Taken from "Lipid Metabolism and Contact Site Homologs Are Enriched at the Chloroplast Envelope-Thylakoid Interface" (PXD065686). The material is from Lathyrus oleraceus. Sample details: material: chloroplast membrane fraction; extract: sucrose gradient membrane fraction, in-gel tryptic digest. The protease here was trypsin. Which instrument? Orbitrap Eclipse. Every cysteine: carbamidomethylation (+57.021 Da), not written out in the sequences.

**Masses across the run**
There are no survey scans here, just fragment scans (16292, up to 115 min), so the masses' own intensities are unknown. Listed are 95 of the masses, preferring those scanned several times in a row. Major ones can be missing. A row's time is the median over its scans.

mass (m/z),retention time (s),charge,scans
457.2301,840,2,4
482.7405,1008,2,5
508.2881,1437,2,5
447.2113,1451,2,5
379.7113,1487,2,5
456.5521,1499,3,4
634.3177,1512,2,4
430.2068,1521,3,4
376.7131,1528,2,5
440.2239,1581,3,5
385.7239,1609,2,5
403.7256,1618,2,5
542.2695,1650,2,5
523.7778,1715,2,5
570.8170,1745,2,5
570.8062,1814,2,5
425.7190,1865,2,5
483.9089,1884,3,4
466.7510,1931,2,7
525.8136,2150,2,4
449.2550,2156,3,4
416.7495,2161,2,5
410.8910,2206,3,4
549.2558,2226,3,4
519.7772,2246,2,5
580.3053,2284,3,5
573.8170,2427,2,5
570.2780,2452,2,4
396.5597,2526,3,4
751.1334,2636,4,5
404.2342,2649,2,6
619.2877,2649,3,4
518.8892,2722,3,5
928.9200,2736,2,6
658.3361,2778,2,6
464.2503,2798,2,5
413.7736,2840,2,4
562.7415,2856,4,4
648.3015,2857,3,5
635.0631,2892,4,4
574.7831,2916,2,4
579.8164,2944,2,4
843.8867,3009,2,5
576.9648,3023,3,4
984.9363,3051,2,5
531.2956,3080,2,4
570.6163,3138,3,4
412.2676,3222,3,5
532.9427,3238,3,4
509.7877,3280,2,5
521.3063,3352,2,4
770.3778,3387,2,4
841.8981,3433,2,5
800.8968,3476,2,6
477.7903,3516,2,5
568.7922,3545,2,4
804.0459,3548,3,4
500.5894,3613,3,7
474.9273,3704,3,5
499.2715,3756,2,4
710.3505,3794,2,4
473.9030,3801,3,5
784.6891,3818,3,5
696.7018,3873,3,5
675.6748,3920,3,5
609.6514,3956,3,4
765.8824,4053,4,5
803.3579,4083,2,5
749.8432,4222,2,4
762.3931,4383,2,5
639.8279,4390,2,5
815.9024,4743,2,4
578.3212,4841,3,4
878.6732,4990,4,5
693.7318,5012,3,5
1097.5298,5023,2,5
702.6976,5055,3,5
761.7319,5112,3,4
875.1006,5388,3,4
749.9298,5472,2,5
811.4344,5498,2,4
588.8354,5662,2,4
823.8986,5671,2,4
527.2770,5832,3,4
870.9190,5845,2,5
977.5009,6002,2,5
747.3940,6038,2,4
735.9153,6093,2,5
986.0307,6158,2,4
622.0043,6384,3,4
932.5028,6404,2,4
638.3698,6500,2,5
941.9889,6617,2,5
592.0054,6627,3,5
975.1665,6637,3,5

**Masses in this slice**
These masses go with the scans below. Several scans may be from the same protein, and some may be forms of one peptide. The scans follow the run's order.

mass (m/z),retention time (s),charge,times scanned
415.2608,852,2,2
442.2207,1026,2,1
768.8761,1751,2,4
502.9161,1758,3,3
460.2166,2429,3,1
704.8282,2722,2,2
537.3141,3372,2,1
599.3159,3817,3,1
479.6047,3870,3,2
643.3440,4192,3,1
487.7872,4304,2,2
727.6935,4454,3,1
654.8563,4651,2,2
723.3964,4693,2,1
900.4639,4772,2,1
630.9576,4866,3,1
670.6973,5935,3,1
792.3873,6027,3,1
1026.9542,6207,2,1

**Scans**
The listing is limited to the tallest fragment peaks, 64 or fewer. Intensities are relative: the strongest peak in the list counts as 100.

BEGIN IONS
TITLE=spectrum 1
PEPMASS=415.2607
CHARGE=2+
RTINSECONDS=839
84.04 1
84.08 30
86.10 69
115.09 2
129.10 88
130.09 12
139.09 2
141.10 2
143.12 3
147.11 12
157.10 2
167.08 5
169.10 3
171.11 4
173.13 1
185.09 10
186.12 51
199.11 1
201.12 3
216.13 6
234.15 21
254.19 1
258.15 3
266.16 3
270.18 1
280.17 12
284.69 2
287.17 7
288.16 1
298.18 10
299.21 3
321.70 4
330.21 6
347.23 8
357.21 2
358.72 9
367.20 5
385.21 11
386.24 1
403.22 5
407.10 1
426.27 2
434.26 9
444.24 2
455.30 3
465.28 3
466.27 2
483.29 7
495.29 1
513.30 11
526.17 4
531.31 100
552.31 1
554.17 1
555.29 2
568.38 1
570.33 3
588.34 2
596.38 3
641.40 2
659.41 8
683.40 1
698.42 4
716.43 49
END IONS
Assignment: IGKPSISK (prob. 65%); or IGKPSLSK (prob. 30%)
Annotated peaks for the first candidate: 147.11 -> y1, 234.15 -> y2, 347.23 -> y3, 434.26 -> y4, 531.31 -> y5, 266.16 -> y5^2+, 659.41 -> y6, 330.21 -> y6^2+, 716.43 -> y7, 358.72 -> y7^2+, 171.11 -> b2, 299.21 -> b3, 483.29 -> b5, 596.38 -> b6, 683.40 -> b7, 129.10 -> y1-18, 130.09 -> y1-17, 216.13 -> y2-18, 513.30 -> y5-18, 641.40 -> y6-18, 321.70 -> y6-17^2+, 698.42 -> y7-18, 465.28 -> b5-18, 466.27 -> b5-17, 143.12 -> a2, 455.30 -> a5, 568.38 -> a6, 157.10 -> PS-28 internal, 167.08 -> PS-18 internal, 173.13 -> SI-28 internal, 185.09 -> PS internal, 186.12 -> GK internal, 201.12 -> SI internal, 280.17 -> PSI-18 internal, 288.16 -> SIS internal, 298.18 -> PSI internal, 385.21 -> PSIS internal, 426.27 -> KPSI internal, 84.08 -> immonium K-17, 86.10 -> immonium L/I

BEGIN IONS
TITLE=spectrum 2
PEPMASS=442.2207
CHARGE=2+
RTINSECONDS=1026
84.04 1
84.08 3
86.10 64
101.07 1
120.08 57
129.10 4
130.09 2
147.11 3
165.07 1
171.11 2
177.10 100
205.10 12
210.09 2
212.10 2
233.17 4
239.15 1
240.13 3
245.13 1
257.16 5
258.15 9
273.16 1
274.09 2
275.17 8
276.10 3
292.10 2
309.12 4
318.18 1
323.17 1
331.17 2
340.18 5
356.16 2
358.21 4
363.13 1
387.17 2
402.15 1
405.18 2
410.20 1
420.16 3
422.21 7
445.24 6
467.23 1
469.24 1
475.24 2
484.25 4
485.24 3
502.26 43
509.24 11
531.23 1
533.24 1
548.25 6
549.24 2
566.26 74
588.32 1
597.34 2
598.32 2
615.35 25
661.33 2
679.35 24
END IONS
Assignment: GFIGSM(ox)QK (prob. 99%)
Annotated peaks: 147.11 -> y1, 275.17 -> y2, 422.21 -> y3, 509.24 -> y4, 566.26 -> y5, 679.35 -> y6, 340.18 -> y6^2+, 205.10 -> b2, 318.18 -> b3, 129.10 -> y1-18, 130.09 -> y1-17, 257.16 -> y2-18, 258.15 -> y2-17, 358.21 -> y3-64, 405.18 -> y3-17, 445.24 -> y4-64, 502.26 -> y5-64, 548.25 -> y5-18, 549.24 -> y5-17, 615.35 -> y6-64, 661.33 -> y6-18, 331.17 -> y6-18^2+, 177.10 -> a2, 171.11 -> IG internal, 274.09 -> GSM(ox)-18 internal, 276.10 -> M(ox)Q internal, 292.10 -> GSM(ox) internal, 363.13 -> SM(ox)Q internal, 420.16 -> GSM(ox)Q internal, 84.04 -> immonium Q-17, 84.08 -> immonium K-17, 86.10 -> immonium L/I, 101.07 -> immonium Q, 120.08 -> immonium F

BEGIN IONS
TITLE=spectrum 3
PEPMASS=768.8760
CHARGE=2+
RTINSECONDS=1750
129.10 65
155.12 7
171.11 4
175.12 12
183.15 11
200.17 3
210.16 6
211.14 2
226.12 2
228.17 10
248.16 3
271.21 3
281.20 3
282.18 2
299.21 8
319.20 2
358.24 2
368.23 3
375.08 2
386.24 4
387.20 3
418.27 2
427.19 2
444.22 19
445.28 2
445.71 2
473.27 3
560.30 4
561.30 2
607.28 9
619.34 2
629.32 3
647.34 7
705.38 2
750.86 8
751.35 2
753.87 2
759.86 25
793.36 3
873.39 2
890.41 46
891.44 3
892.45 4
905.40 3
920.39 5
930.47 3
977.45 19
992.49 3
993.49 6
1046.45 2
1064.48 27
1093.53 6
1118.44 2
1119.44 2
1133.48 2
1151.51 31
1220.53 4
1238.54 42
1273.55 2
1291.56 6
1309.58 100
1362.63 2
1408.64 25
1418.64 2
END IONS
Assignment: KVASSSSPWYGPDR (prob. 99%)
Annotated peaks: 175.12 -> y1, 387.20 -> y3, 444.22 -> y4, 607.28 -> y5, 793.36 -> y6, 890.41 -> y7, 445.71 -> y7^2+, 977.45 -> y8, 1064.48 -> y9, 1151.51 -> y10, 1238.54 -> y11, 1309.58 -> y12, 1408.64 -> y13, 228.17 -> b2, 299.21 -> b3, 386.24 -> b4, 473.27 -> b5, 560.30 -> b6, 647.34 -> b7, 930.47 -> b9, 1093.53 -> b10, 1362.63 -> b13, 427.19 -> y4-17, 873.39 -> y7-17, 1220.53 -> y11-18, 1291.56 -> y12-18, 210.16 -> b2-18, 211.14 -> b2-17, 281.20 -> b3-18, 282.18 -> b3-17, 368.23 -> b4-18, 629.32 -> b7-18, 200.17 -> a2, 271.21 -> a3, 358.24 -> a4, 445.28 -> a5, 619.34 -> a7, 759.86 -> parent-18^2+, 171.11 -> VA internal

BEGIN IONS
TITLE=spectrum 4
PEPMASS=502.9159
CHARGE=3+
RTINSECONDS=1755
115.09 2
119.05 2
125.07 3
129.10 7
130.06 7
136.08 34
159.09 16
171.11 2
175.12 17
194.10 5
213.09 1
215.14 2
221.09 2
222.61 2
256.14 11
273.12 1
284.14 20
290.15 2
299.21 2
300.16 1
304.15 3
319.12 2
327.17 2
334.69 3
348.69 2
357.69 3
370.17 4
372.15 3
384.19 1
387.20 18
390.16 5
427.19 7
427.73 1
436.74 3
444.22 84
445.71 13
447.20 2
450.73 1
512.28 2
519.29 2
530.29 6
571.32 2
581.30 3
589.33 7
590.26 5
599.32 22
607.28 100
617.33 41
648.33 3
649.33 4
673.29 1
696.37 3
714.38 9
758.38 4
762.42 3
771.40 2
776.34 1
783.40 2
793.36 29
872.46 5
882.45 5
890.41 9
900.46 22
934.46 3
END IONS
Assignment: KVASSGSPWYGPDR (prob. 99%)
Annotated peaks: 175.12 -> y1, 290.15 -> y2, 387.20 -> y3, 194.10 -> y3^2+, 444.22 -> y4, 222.61 -> y4^2+, 607.28 -> y5, 304.15 -> y5^2+, 793.36 -> y6, 890.41 -> y7, 445.71 -> y7^2+, 299.21 -> b3, 530.29 -> b6, 617.33 -> b7, 714.38 -> b8, 357.69 -> b8^2+, 900.46 -> b9, 450.73 -> b9^2+, 273.12 -> y2-17, 370.17 -> y3-17, 427.19 -> y4-17, 590.26 -> y5-17, 776.34 -> y6-17, 512.28 -> b6-18, 599.32 -> b7-18, 300.16 -> b7-18^2+, 696.37 -> b8-18, 348.69 -> b8-18^2+, 882.45 -> b9-18, 589.33 -> a7, 872.46 -> a9, 171.11 -> VA internal, 213.09 -> PD internal, 221.09 -> YG internal, 256.14 -> PW-28 internal, 284.14 -> PW internal, 319.12 -> SSGS internal, 447.20 -> PWY internal, 136.08 -> immonium Y, 159.09 -> immonium W

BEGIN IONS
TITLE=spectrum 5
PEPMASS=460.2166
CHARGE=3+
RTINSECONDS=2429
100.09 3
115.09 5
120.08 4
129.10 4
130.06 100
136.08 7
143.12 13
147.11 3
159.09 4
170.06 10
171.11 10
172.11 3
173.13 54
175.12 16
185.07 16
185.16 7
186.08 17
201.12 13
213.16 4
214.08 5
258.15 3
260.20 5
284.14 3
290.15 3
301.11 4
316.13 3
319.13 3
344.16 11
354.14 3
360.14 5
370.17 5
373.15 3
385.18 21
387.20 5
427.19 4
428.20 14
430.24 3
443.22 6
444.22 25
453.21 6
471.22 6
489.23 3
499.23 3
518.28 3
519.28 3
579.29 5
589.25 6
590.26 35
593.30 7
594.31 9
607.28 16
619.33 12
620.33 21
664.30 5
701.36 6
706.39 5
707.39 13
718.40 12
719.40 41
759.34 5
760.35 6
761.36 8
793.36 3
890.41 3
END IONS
Compared with scan 4, this peptide measures about 128.10 Da lighter. The peaks in common include scan 4's y1, y2, y3, y4, y5, y6 and y7. Shifted by that mass: scan 4's b3 to 171.11 (b2 here), b7 to 489.23 (b6 here).
Assignment: VASSGSPWYGPDR (prob. 99%)
Annotated peaks: 175.12 -> y1, 290.15 -> y2, 387.20 -> y3, 444.22 -> y4, 607.28 -> y5, 793.36 -> y6, 890.41 -> y7, 171.11 -> b2, 258.15 -> b3, 489.23 -> b6, 370.17 -> y3-17, 427.19 -> y4-17, 590.26 -> y5-17, 471.22 -> b6-18, 143.12 -> a2, 319.13 -> SSGS internal, 136.08 -> immonium Y, 159.09 -> immonium W

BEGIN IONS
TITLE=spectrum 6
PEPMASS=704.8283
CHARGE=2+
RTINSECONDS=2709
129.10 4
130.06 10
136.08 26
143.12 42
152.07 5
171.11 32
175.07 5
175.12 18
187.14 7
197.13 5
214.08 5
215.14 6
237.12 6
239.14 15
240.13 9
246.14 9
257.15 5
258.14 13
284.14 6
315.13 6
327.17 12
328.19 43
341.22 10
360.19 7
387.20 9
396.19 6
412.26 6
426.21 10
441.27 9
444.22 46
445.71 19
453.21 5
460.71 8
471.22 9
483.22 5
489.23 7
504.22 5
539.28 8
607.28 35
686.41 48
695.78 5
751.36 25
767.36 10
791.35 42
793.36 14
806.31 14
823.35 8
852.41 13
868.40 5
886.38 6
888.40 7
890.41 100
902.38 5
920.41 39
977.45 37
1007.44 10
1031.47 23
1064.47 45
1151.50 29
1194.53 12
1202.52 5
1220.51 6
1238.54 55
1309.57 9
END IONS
Compared with scan 3, this peptide measures about 128.10 Da lighter. The peaks in common include that scan's y6, y7, y7^2+, y8, y9, y10, y11 and y12. Moved by the same mass: that scan's b3 to 171.11 (b2 here), b4 to 258.14 (b3 here).
Assignment: VASSSSPWYGPDR (prob. 99%)
Annotated peaks: 175.12 -> y1, 387.20 -> y3, 444.22 -> y4, 607.28 -> y5, 793.36 -> y6, 890.41 -> y7, 445.71 -> y7^2+, 977.45 -> y8, 489.23 -> y8^2+, 1064.47 -> y9, 1151.50 -> y10, 1238.54 -> y11, 1309.57 -> y12, 171.11 -> b2, 258.14 -> b3, 426.21 -> y4-18, 240.13 -> b3-18, 327.17 -> b4-18, 143.12 -> a2, 175.07 -> SS internal, 284.14 -> PW internal, 136.08 -> immonium Y

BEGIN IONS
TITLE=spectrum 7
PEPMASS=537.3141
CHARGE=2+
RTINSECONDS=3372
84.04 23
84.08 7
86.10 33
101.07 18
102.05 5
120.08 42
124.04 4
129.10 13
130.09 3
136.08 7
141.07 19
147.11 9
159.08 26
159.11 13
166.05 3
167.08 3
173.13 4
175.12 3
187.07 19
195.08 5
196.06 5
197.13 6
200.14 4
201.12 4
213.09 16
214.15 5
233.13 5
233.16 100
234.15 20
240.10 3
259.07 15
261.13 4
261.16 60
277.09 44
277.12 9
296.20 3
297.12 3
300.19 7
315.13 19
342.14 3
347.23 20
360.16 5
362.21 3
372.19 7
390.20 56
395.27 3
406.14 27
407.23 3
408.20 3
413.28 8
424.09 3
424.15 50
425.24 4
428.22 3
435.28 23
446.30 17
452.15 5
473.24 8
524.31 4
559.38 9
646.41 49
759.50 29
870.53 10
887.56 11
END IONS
Assignment: GEQLSIVLSK (prob. 99%)
Annotated peaks: 147.11 -> y1, 234.15 -> y2, 347.23 -> y3, 446.30 -> y4, 559.38 -> y5, 646.41 -> y6, 759.50 -> y7, 887.56 -> y8, 187.07 -> b2, 315.13 -> b3, 428.22 -> b4, 129.10 -> y1-18, 130.09 -> y1-17, 870.53 -> y8-17, 435.28 -> y8-18^2+, 297.12 -> b3-18, 159.08 -> a2, 300.19 -> SIV internal, 413.28 -> LSIV internal, 84.04 -> immonium E-18, 84.08 -> immonium K-17, 86.10 -> immonium L/I, 101.07 -> immonium Q, 102.05 -> immonium E

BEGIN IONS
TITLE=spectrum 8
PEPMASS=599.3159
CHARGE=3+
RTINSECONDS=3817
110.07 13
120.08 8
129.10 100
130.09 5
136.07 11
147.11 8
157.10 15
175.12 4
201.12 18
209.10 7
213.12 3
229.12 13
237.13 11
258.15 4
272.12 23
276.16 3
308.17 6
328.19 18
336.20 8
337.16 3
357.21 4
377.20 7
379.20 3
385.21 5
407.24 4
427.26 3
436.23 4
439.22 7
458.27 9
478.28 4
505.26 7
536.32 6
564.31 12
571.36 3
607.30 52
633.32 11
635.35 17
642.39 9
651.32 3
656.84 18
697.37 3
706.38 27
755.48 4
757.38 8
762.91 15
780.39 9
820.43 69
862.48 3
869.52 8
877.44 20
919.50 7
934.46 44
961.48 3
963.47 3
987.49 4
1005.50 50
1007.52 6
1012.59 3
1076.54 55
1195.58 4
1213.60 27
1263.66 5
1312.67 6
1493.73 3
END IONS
Assignment: GVDLVVHAAGPFQQTEK (prob. 99%)
Annotated peaks: 147.11 -> y1, 276.16 -> y2, 377.20 -> y3, 505.26 -> y4, 633.32 -> y5, 780.39 -> y6, 877.44 -> y7, 439.22 -> y7^2+, 934.46 -> y8, 1005.50 -> y9, 1076.54 -> y10, 1213.60 -> y11, 607.30 -> y11^2+, 1312.67 -> y12, 656.84 -> y12^2+, 762.91 -> y14^2+, 820.43 -> y15^2+, 157.10 -> b2, 272.12 -> b3, 385.21 -> b4, 862.48 -> b9, 919.50 -> b10, 130.09 -> y1-17, 258.15 -> y2-18, 987.49 -> y9-18, 1195.58 -> y11-18, 697.37 -> y13-18^2+, 129.10 -> a2, 357.21 -> a4, 201.12 -> DL-28 internal, 209.10 -> HA internal, 229.12 -> DL internal, 237.13 -> VH internal, 308.17 -> VHA internal, 328.19 -> VDL internal, 336.20 -> VVH internal, 337.16 -> HAAG internal, 427.26 -> VDLV internal, 110.07 -> immonium H, 120.08 -> immonium F

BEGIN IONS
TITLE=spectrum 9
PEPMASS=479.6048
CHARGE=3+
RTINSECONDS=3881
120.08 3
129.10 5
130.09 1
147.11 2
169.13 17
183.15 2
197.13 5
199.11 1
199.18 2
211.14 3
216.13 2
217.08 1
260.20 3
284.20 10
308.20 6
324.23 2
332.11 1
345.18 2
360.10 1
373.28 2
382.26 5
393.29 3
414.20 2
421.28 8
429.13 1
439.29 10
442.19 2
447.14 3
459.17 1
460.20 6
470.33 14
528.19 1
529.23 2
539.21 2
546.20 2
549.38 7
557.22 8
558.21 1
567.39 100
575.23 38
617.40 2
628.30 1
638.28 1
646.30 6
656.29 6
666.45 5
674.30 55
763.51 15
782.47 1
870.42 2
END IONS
Assignment: KSEDDVPVPPLLK (prob. 99%)
Annotated peaks: 147.11 -> y1, 260.20 -> y2, 373.28 -> y3, 470.33 -> y4, 567.39 -> y5, 284.20 -> y5^2+, 666.45 -> y6, 763.51 -> y7, 382.26 -> y7^2+, 216.13 -> b2, 345.18 -> b3, 460.20 -> b4, 575.23 -> b5, 674.30 -> b6, 870.42 -> b8, 129.10 -> y1-18, 130.09 -> y1-17, 199.11 -> b2-17, 442.19 -> b4-18, 557.22 -> b5-18, 558.21 -> b5-17, 656.29 -> b6-18, 646.30 -> a6, 169.13 -> VP-28 internal, 183.15 -> PL-28 internal, 197.13 -> VP internal, 211.14 -> PL internal, 217.08 -> SE internal, 308.20 -> PPL internal, 324.23 -> PLL internal, 332.11 -> SED internal, 360.10 -> EDD internal, 421.28 -> PPLL internal, 447.14 -> SEDD internal, 459.17 -> EDDV internal, 617.40 -> PVPPLL internal

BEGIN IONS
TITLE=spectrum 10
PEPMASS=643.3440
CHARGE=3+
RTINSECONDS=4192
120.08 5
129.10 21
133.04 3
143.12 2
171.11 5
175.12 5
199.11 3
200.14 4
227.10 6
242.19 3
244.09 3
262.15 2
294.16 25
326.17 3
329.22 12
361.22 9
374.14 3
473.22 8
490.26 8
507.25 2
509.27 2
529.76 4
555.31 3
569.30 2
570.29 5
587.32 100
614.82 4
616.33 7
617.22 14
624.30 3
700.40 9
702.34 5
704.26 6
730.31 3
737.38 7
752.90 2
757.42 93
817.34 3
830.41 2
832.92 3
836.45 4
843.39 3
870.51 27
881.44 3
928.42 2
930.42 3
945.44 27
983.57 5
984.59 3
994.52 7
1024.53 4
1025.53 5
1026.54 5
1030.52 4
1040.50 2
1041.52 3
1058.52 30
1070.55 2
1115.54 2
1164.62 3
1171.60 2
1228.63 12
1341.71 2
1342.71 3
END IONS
Assignment: KISPEM(ox)QDLIGLPEVSR (prob. 99%)
Annotated peaks: 175.12 -> y1, 262.15 -> y2, 361.22 -> y3, 490.26 -> y4, 587.32 -> y5, 294.16 -> y5^2+, 700.40 -> y6, 757.42 -> y7, 870.51 -> y8, 242.19 -> b2, 329.22 -> b3, 555.31 -> b5, 830.41 -> b7, 945.44 -> b8, 473.22 -> b8^2+, 1058.52 -> b9, 529.76 -> b9^2+, 1171.60 -> b10, 1228.63 -> b11, 614.82 -> b11^2+, 1341.71 -> b12, 569.30 -> y5-18, 570.29 -> y5-17, 881.44 -> b8-64, 994.52 -> b9-64, 1040.50 -> b9-18, 1164.62 -> b11-64, 1030.52 -> a9, 143.12 -> IG-28 internal, 171.11 -> IG internal, 199.11 -> PE-28 internal, 227.10 -> PE internal, 244.09 -> QD internal, 326.17 -> PEV internal, 374.14 -> PEM(ox) internal, 617.22 -> PEM(ox)QD internal, 730.31 -> PEM(ox)QDL internal, 1342.71 -> b12 iso1

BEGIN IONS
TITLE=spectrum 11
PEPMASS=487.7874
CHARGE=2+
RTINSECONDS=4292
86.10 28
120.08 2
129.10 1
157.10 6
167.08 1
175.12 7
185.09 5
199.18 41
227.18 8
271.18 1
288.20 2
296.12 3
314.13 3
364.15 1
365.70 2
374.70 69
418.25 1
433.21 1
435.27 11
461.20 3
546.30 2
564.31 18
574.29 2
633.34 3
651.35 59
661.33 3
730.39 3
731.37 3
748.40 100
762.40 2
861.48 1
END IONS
Assignment: LLPSEFLR (prob. 99%)
Annotated peaks: 175.12 -> y1, 288.20 -> y2, 435.27 -> y3, 564.31 -> y4, 651.35 -> y5, 748.40 -> y6, 374.70 -> y6^2+, 861.48 -> y7, 227.18 -> b2, 271.18 -> y2-17, 418.25 -> y3-17, 633.34 -> y5-18, 730.39 -> y6-18, 731.37 -> y6-17, 365.70 -> y6-18^2+, 199.18 -> a2, 157.10 -> PS-28 internal, 167.08 -> PS-18 internal, 185.09 -> PS internal, 296.12 -> PSE-18 internal, 314.13 -> PSE internal, 364.15 -> SEF internal, 461.20 -> PSEF internal, 574.29 -> PSEFL internal, 86.10 -> immonium L/I, 120.08 -> immonium F

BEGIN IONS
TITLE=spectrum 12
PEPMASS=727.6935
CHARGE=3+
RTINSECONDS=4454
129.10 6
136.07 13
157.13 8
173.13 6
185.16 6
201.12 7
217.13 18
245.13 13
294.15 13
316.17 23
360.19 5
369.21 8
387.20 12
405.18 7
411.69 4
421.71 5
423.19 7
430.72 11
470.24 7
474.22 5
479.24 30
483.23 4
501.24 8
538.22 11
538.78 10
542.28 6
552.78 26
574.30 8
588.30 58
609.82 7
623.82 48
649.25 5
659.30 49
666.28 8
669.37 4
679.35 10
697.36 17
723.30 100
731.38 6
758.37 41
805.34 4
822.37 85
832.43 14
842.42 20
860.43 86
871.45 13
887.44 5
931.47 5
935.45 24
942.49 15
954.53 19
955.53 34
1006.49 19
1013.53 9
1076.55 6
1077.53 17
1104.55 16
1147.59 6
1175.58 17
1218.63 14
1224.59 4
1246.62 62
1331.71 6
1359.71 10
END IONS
Assignment: ESQRPVYPFAAIVGQDEM(ox)K (prob. 99%)
Annotated peaks: 294.15 -> y2, 423.19 -> y3, 538.22 -> y4, 666.28 -> y5, 723.30 -> y6, 822.37 -> y7, 411.69 -> y7^2+, 935.45 -> y8, 1006.49 -> y9, 1077.53 -> y10, 1224.59 -> y11, 501.24 -> b4, 697.36 -> b6, 860.43 -> b7, 430.72 -> b7^2+, 479.24 -> b8^2+, 1104.55 -> b9, 552.78 -> b9^2+, 1175.58 -> b10, 588.30 -> b10^2+, 1246.62 -> b11, 623.82 -> b11^2+, 1359.71 -> b12, 129.10 -> y1-18, 405.18 -> y3-18, 474.22 -> y4-64, 649.25 -> y5-17, 659.30 -> y6-64, 758.37 -> y7-64, 805.34 -> y7-17, 871.45 -> y8-64, 942.49 -> y9-64, 1013.53 -> y10-64, 483.23 -> b4-18, 679.35 -> b6-18, 842.42 -> b7-18, 421.71 -> b7-18^2+, 470.24 -> b8-18^2+, 669.37 -> a6, 832.43 -> a7, 1076.55 -> a9, 1147.59 -> a10, 1218.63 -> a11, 1331.71 -> a12, 217.13 -> PF-28 internal, 245.13 -> PF internal, 316.17 -> PFA internal, 360.19 -> PVY internal, 387.20 -> PFAA internal, 136.07 -> immonium Y

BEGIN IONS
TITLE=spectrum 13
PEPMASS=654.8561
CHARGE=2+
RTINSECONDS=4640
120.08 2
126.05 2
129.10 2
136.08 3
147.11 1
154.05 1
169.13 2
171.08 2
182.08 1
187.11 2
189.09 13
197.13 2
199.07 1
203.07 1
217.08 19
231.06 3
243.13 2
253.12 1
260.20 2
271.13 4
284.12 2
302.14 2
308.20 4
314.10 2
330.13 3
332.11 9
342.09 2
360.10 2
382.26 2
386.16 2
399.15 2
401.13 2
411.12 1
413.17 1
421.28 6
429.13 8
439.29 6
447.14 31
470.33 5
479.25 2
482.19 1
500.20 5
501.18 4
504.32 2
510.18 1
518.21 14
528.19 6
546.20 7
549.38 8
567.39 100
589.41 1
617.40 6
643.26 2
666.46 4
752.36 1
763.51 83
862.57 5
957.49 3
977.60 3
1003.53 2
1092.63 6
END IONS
Relative to scan 9, the neutral mass is about 128.09 Da lighter. Recurring here: scan 9's y1, y2, y4, y5, y6, y7 and y7^2+. Shifted by that mass: scan 9's b3 to 217.08 (b2 here), b4 to 332.11 (b3 here), b5 to 447.14 (b4 here), b6 to 546.20 (b5 here).
Assignment: SEDDVPVPPLLK (prob. 99%)
Annotated peaks: 147.11 -> y1, 260.20 -> y2, 470.33 -> y4, 567.39 -> y5, 666.46 -> y6, 763.51 -> y7, 382.26 -> y7^2+, 862.57 -> y8, 977.60 -> y9, 1092.63 -> y10, 217.08 -> b2, 332.11 -> b3, 447.14 -> b4, 546.20 -> b5, 643.26 -> b6, 129.10 -> y1-18, 199.07 -> b2-18, 314.10 -> b3-18, 429.13 -> b4-18, 528.19 -> b5-18, 189.09 -> a2, 518.21 -> a5, 169.13 -> VP-28 internal, 197.13 -> VP internal, 203.07 -> DD-28 internal, 231.06 -> DD internal, 308.20 -> PPL internal, 330.13 -> DDV internal, 342.09 -> EDD-18 internal, 360.10 -> EDD internal, 421.28 -> PPLL internal, 504.32 -> PVPPL internal, 617.40 -> PVPPLL internal

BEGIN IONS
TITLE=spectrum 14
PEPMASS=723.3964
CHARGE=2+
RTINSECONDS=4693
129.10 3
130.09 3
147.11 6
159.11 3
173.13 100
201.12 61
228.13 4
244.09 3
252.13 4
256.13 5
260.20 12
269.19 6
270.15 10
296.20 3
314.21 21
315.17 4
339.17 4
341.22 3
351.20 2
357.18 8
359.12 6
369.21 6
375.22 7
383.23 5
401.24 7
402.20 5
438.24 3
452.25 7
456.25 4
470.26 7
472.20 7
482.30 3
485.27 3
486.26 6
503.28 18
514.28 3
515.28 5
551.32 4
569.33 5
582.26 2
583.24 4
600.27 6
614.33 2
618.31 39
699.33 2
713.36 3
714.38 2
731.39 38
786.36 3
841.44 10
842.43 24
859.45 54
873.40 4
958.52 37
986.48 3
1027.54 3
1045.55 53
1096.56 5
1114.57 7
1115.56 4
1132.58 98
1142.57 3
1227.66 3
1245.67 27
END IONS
Assignment: SLLSSVQIDQDLK (prob. 99%)
Annotated peaks: 147.11 -> y1, 260.20 -> y2, 375.22 -> y3, 503.28 -> y4, 618.31 -> y5, 731.39 -> y6, 859.45 -> y7, 958.52 -> y8, 1045.55 -> y9, 1132.58 -> y10, 1245.67 -> y11, 201.12 -> b2, 314.21 -> b3, 401.24 -> b4, 129.10 -> y1-18, 130.09 -> y1-17, 485.27 -> y4-18, 486.26 -> y4-17, 841.44 -> y7-18, 842.43 -> y7-17, 1027.54 -> y9-18, 514.28 -> y9-18^2+, 1114.57 -> y10-18, 1115.56 -> y10-17, 1227.66 -> y11-18, 614.33 -> y11-18^2+, 296.20 -> b3-18, 383.23 -> b4-18, 470.26 -> b5-18, 569.33 -> b6-18, 173.13 -> a2, 228.13 -> VQ internal, 244.09 -> DQ internal, 315.17 -> SVQ internal, 341.22 -> VQI internal, 357.18 -> QID internal, 359.12 -> DQD internal, 402.20 -> SSVQ internal, 456.25 -> VQID internal, 472.20 -> IDQD internal

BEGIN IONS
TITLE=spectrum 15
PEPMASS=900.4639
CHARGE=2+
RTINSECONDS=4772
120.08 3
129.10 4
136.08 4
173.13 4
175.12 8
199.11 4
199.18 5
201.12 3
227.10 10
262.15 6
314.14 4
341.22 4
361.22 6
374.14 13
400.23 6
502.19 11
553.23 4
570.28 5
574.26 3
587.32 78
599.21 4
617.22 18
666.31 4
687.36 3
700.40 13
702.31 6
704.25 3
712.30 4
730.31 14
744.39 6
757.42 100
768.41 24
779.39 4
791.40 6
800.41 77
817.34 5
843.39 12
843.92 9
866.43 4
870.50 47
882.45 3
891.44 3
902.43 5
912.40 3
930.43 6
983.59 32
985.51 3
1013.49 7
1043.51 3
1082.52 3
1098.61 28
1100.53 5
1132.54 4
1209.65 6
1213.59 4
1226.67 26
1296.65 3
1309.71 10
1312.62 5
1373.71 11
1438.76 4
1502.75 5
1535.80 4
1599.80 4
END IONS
Compared with scan 10, this peptide measures about 128.10 Da lighter. Recurring here: that scan's y1, y2, y3, y5, y6, y7 and y8. Shifted by that mass: scan 10's b3 to 201.12 (b2 here), b7 to 702.31 (b6 here), b8 to 817.34 (b7 here), b9 to 930.43 (b8 here), b10 to 1043.51 (b9 here).
Assignment: ISPEM(ox)QDLIGLPEVSR (prob. 99%)
Annotated peaks: 175.12 -> y1, 262.15 -> y2, 361.22 -> y3, 587.32 -> y5, 700.40 -> y6, 757.42 -> y7, 870.50 -> y8, 983.59 -> y9, 1098.61 -> y10, 1226.67 -> y11, 1373.71 -> y12, 687.36 -> y12^2+, 1502.75 -> y13, 1599.80 -> y14, 800.41 -> y14^2+, 843.92 -> y15^2+, 201.12 -> b2, 574.26 -> b5, 702.31 -> b6, 817.34 -> b7, 930.43 -> b8, 1043.51 -> b9, 1100.53 -> b10, 570.28 -> y5-17, 1209.65 -> y11-17, 1309.71 -> y12-64, 1438.76 -> y13-64, 1535.80 -> y14-64, 768.41 -> y14-64^2+, 791.40 -> y14-18^2+, 866.43 -> b8-64, 912.40 -> b8-18, 1082.52 -> b10-18, 173.13 -> a2, 902.43 -> a8, 199.11 -> PE-28 internal, 227.10 -> PE internal, 314.14 -> SPE internal, 374.14 -> PEM(ox) internal, 502.19 -> PEM(ox)Q internal, 617.22 -> PEM(ox)QD internal, 730.31 -> PEM(ox)QDL internal

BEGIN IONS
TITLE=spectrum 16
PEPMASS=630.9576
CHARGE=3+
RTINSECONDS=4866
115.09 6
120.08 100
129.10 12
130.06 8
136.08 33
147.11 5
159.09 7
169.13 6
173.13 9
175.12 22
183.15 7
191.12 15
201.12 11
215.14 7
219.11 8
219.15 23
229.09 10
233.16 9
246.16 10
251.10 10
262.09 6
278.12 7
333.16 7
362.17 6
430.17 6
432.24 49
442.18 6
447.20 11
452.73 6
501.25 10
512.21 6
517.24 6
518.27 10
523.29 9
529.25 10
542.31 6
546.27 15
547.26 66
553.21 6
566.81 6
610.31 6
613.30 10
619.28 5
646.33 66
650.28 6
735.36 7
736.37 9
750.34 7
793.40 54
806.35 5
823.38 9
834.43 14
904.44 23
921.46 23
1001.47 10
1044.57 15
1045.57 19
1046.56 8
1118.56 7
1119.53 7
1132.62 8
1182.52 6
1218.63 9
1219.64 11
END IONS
Assignment: FANNVYGGM(ox)QFVDWAR (prob. 99%)
Annotated peaks: 175.12 -> y1, 246.16 -> y2, 432.24 -> y3, 547.26 -> y4, 646.33 -> y5, 793.40 -> y6, 921.46 -> y7, 1182.52 -> y10, 219.11 -> b2, 333.16 -> b3, 447.20 -> b4, 546.27 -> b5, 823.38 -> b8, 904.44 -> y7-17, 430.17 -> b4-17, 529.25 -> b5-17, 806.35 -> b8-17, 191.12 -> a2, 518.27 -> a5, 229.09 -> NN internal, 262.09 -> GGM(ox) internal, 278.12 -> YGG internal, 362.17 -> FVD internal, 120.08 -> immonium F, 136.08 -> immonium Y, 159.09 -> immonium W

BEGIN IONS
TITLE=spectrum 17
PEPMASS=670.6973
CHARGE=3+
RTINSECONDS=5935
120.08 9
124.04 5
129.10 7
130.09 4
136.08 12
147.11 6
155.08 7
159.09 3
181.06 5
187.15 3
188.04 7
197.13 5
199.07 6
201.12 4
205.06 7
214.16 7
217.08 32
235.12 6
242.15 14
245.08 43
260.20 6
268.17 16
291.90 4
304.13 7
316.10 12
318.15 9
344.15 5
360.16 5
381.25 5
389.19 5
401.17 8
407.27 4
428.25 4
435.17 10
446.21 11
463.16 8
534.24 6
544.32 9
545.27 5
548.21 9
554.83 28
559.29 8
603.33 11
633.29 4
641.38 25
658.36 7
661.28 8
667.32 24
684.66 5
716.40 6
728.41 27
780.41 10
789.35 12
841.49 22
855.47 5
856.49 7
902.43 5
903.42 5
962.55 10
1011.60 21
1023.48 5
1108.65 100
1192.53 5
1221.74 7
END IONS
Assignment: DEVGM(ox)LQIPGLISPHFLK (prob. 99%)
Annotated peaks: 147.11 -> y1, 260.20 -> y2, 407.27 -> y3, 544.32 -> y4, 641.38 -> y5, 728.41 -> y6, 841.49 -> y7, 1011.60 -> y9, 1108.65 -> y10, 554.83 -> y10^2+, 1221.74 -> y11, 245.08 -> b2, 344.15 -> b3, 401.17 -> b4, 548.21 -> b5, 661.28 -> b6, 789.35 -> b7, 902.43 -> b8, 129.10 -> y1-18, 130.09 -> y1-17, 217.08 -> a2, 633.29 -> a6, 155.08 -> PG internal, 201.12 -> IS internal, 205.06 -> GM(ox) internal, 214.16 -> LQ-28 internal, 235.12 -> PH internal, 242.15 -> LQ internal, 268.17 -> IPG internal, 304.13 -> VGM(ox) internal, 318.15 -> GM(ox)L internal, 381.25 -> IPGL internal, 389.19 -> M(ox)LQ internal, 446.21 -> GM(ox)LQ internal, 120.08 -> immonium F

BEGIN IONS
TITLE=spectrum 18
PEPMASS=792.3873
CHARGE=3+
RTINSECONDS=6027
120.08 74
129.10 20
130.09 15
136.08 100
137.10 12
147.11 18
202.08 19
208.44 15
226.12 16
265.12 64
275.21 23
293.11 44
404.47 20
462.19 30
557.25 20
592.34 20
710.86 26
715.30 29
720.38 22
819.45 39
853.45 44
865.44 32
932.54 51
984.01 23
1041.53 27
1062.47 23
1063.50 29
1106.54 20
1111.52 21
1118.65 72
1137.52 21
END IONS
Assignment: no peptide assigned

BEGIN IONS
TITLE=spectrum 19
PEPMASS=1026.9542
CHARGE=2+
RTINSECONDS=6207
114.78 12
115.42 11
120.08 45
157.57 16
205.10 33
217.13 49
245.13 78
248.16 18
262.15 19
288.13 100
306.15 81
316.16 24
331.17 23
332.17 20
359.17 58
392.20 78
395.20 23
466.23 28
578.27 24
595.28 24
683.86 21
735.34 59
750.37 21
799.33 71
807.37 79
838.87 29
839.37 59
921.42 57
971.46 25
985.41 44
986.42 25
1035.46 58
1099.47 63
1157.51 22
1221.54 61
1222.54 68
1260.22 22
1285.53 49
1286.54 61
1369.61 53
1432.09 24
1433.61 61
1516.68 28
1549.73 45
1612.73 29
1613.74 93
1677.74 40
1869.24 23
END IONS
Assignment: FGTAPFFWNWGM(ox)EAM(ox)TK (prob. 99%)
Annotated peaks: 248.16 -> y2, 395.20 -> y3, 466.23 -> y4, 595.28 -> y5, 799.33 -> y7, 985.41 -> y8, 1099.47 -> y9, 1285.53 -> y10, 838.87 -> y13^2+, 205.10 -> b2, 306.15 -> b3, 735.34 -> y7-64, 921.42 -> y8-64, 1035.46 -> y9-64, 1221.54 -> y10-64, 1612.73 -> y13-64, 288.13 -> b3-18, 359.17 -> b4-18, 750.37 -> b7-18, 316.16 -> APF internal, 392.20 -> PFF internal, 578.27 -> PFFW internal, 120.08 -> immonium F, 1222.54 -> y10-64 iso1, 1286.54 -> y10 iso1

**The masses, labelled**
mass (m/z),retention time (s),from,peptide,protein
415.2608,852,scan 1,IGKPSISK (I or L uncertain),"Protein RETICULATA, chloroplastic (A0A9D4Y2F9)"
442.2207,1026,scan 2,GFIGSM(ox)QK,"Protein RETICULATA, chloroplastic (A0A9D4Y2F9)"
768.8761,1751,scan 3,KVASSSSPWYGPDR,a variant or close relative of AB80
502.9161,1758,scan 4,KVASSGSPWYGPDR,AB80 (or a close relative)
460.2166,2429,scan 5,VASSGSPWYGPDR,AB80 (or a close relative)
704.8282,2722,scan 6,VASSSSPWYGPDR,a variant or close relative of AB80
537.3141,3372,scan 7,GEQLSIVLSK,ChlI
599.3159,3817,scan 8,GVDLVVHAAGPFQQTEK,Saccharopine dehydrogenase NADP binding domain-containing protein (A0A9D4VRV3)
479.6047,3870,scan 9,KSEDDVPVPPLLK,"Protein RETICULATA, chloroplastic (A0A9D4Y2F9)"
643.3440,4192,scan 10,KISPEM(ox)QDLIGLPEVSR,DM2 domain-containing protein (A0A9D5AYQ2)
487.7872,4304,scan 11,LLPSEFLR,Saccharopine dehydrogenase NADP binding domain-containing protein (A0A9D4VRV3)
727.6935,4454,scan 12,ESQRPVYPFAAIVGQDEM(ox)K,ChlI
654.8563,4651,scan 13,SEDDVPVPPLLK,"Protein RETICULATA, chloroplastic (A0A9D4Y2F9)"
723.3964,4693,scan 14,SLLSSVQIDQDLK,ChlI
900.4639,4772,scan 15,ISPEM(ox)QDLIGLPEVSR,DM2 domain-containing protein (A0A9D5AYQ2)
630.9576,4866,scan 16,FANNVYGGM(ox)QFVDWAR,"Protein RETICULATA, chloroplastic (A0A9D4Y2F9)"
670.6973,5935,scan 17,DEVGM(ox)LQIPGLISPHFLK,DM2 domain-containing protein (A0A9D5AYQ2)
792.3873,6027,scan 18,no label,-
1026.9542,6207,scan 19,FGTAPFFWNWGM(ox)EAM(ox)TK,Saccharopine dehydrogenase NADP binding domain-containing protein (A0A9D4VRV3)

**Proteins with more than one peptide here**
- Scans 1, 2, 9, 13 and 16: 5 peptides of Protein RETICULATA, chloroplastic (KIW84_034296, A0A9D4Y2F9). These scans cover residues 289-304, 366-378 and 427-442 of its 447 residues.
- Scans 3, 4, 5 and 6: 4 peptides of Chlorophyll a-b binding protein AB80, chloroplastic (AB80, P07371) or of its close relatives.
- Scans 7, 12 and 14: 3 peptides of Mg-protoporphyrin IX chelatase (ChlI, G9FRT5). These scans cover residues 80-98, 166-175 and 333-345 of its 422 residues.
- Scans 8, 11 and 19: 3 peptides of Saccharopine dehydrogenase NADP binding domain-containing protein (KIW84_074118, A0A9D4VRV3). These scans cover residues 100-116 and 307-331 of its 455 residues.
- Scans 10, 15 and 17: 3 peptides of DM2 domain-containing protein (KIW84_046496, A0A9D5AYQ2). These scans cover residues 64-80 and 119-136 of its 136 residues.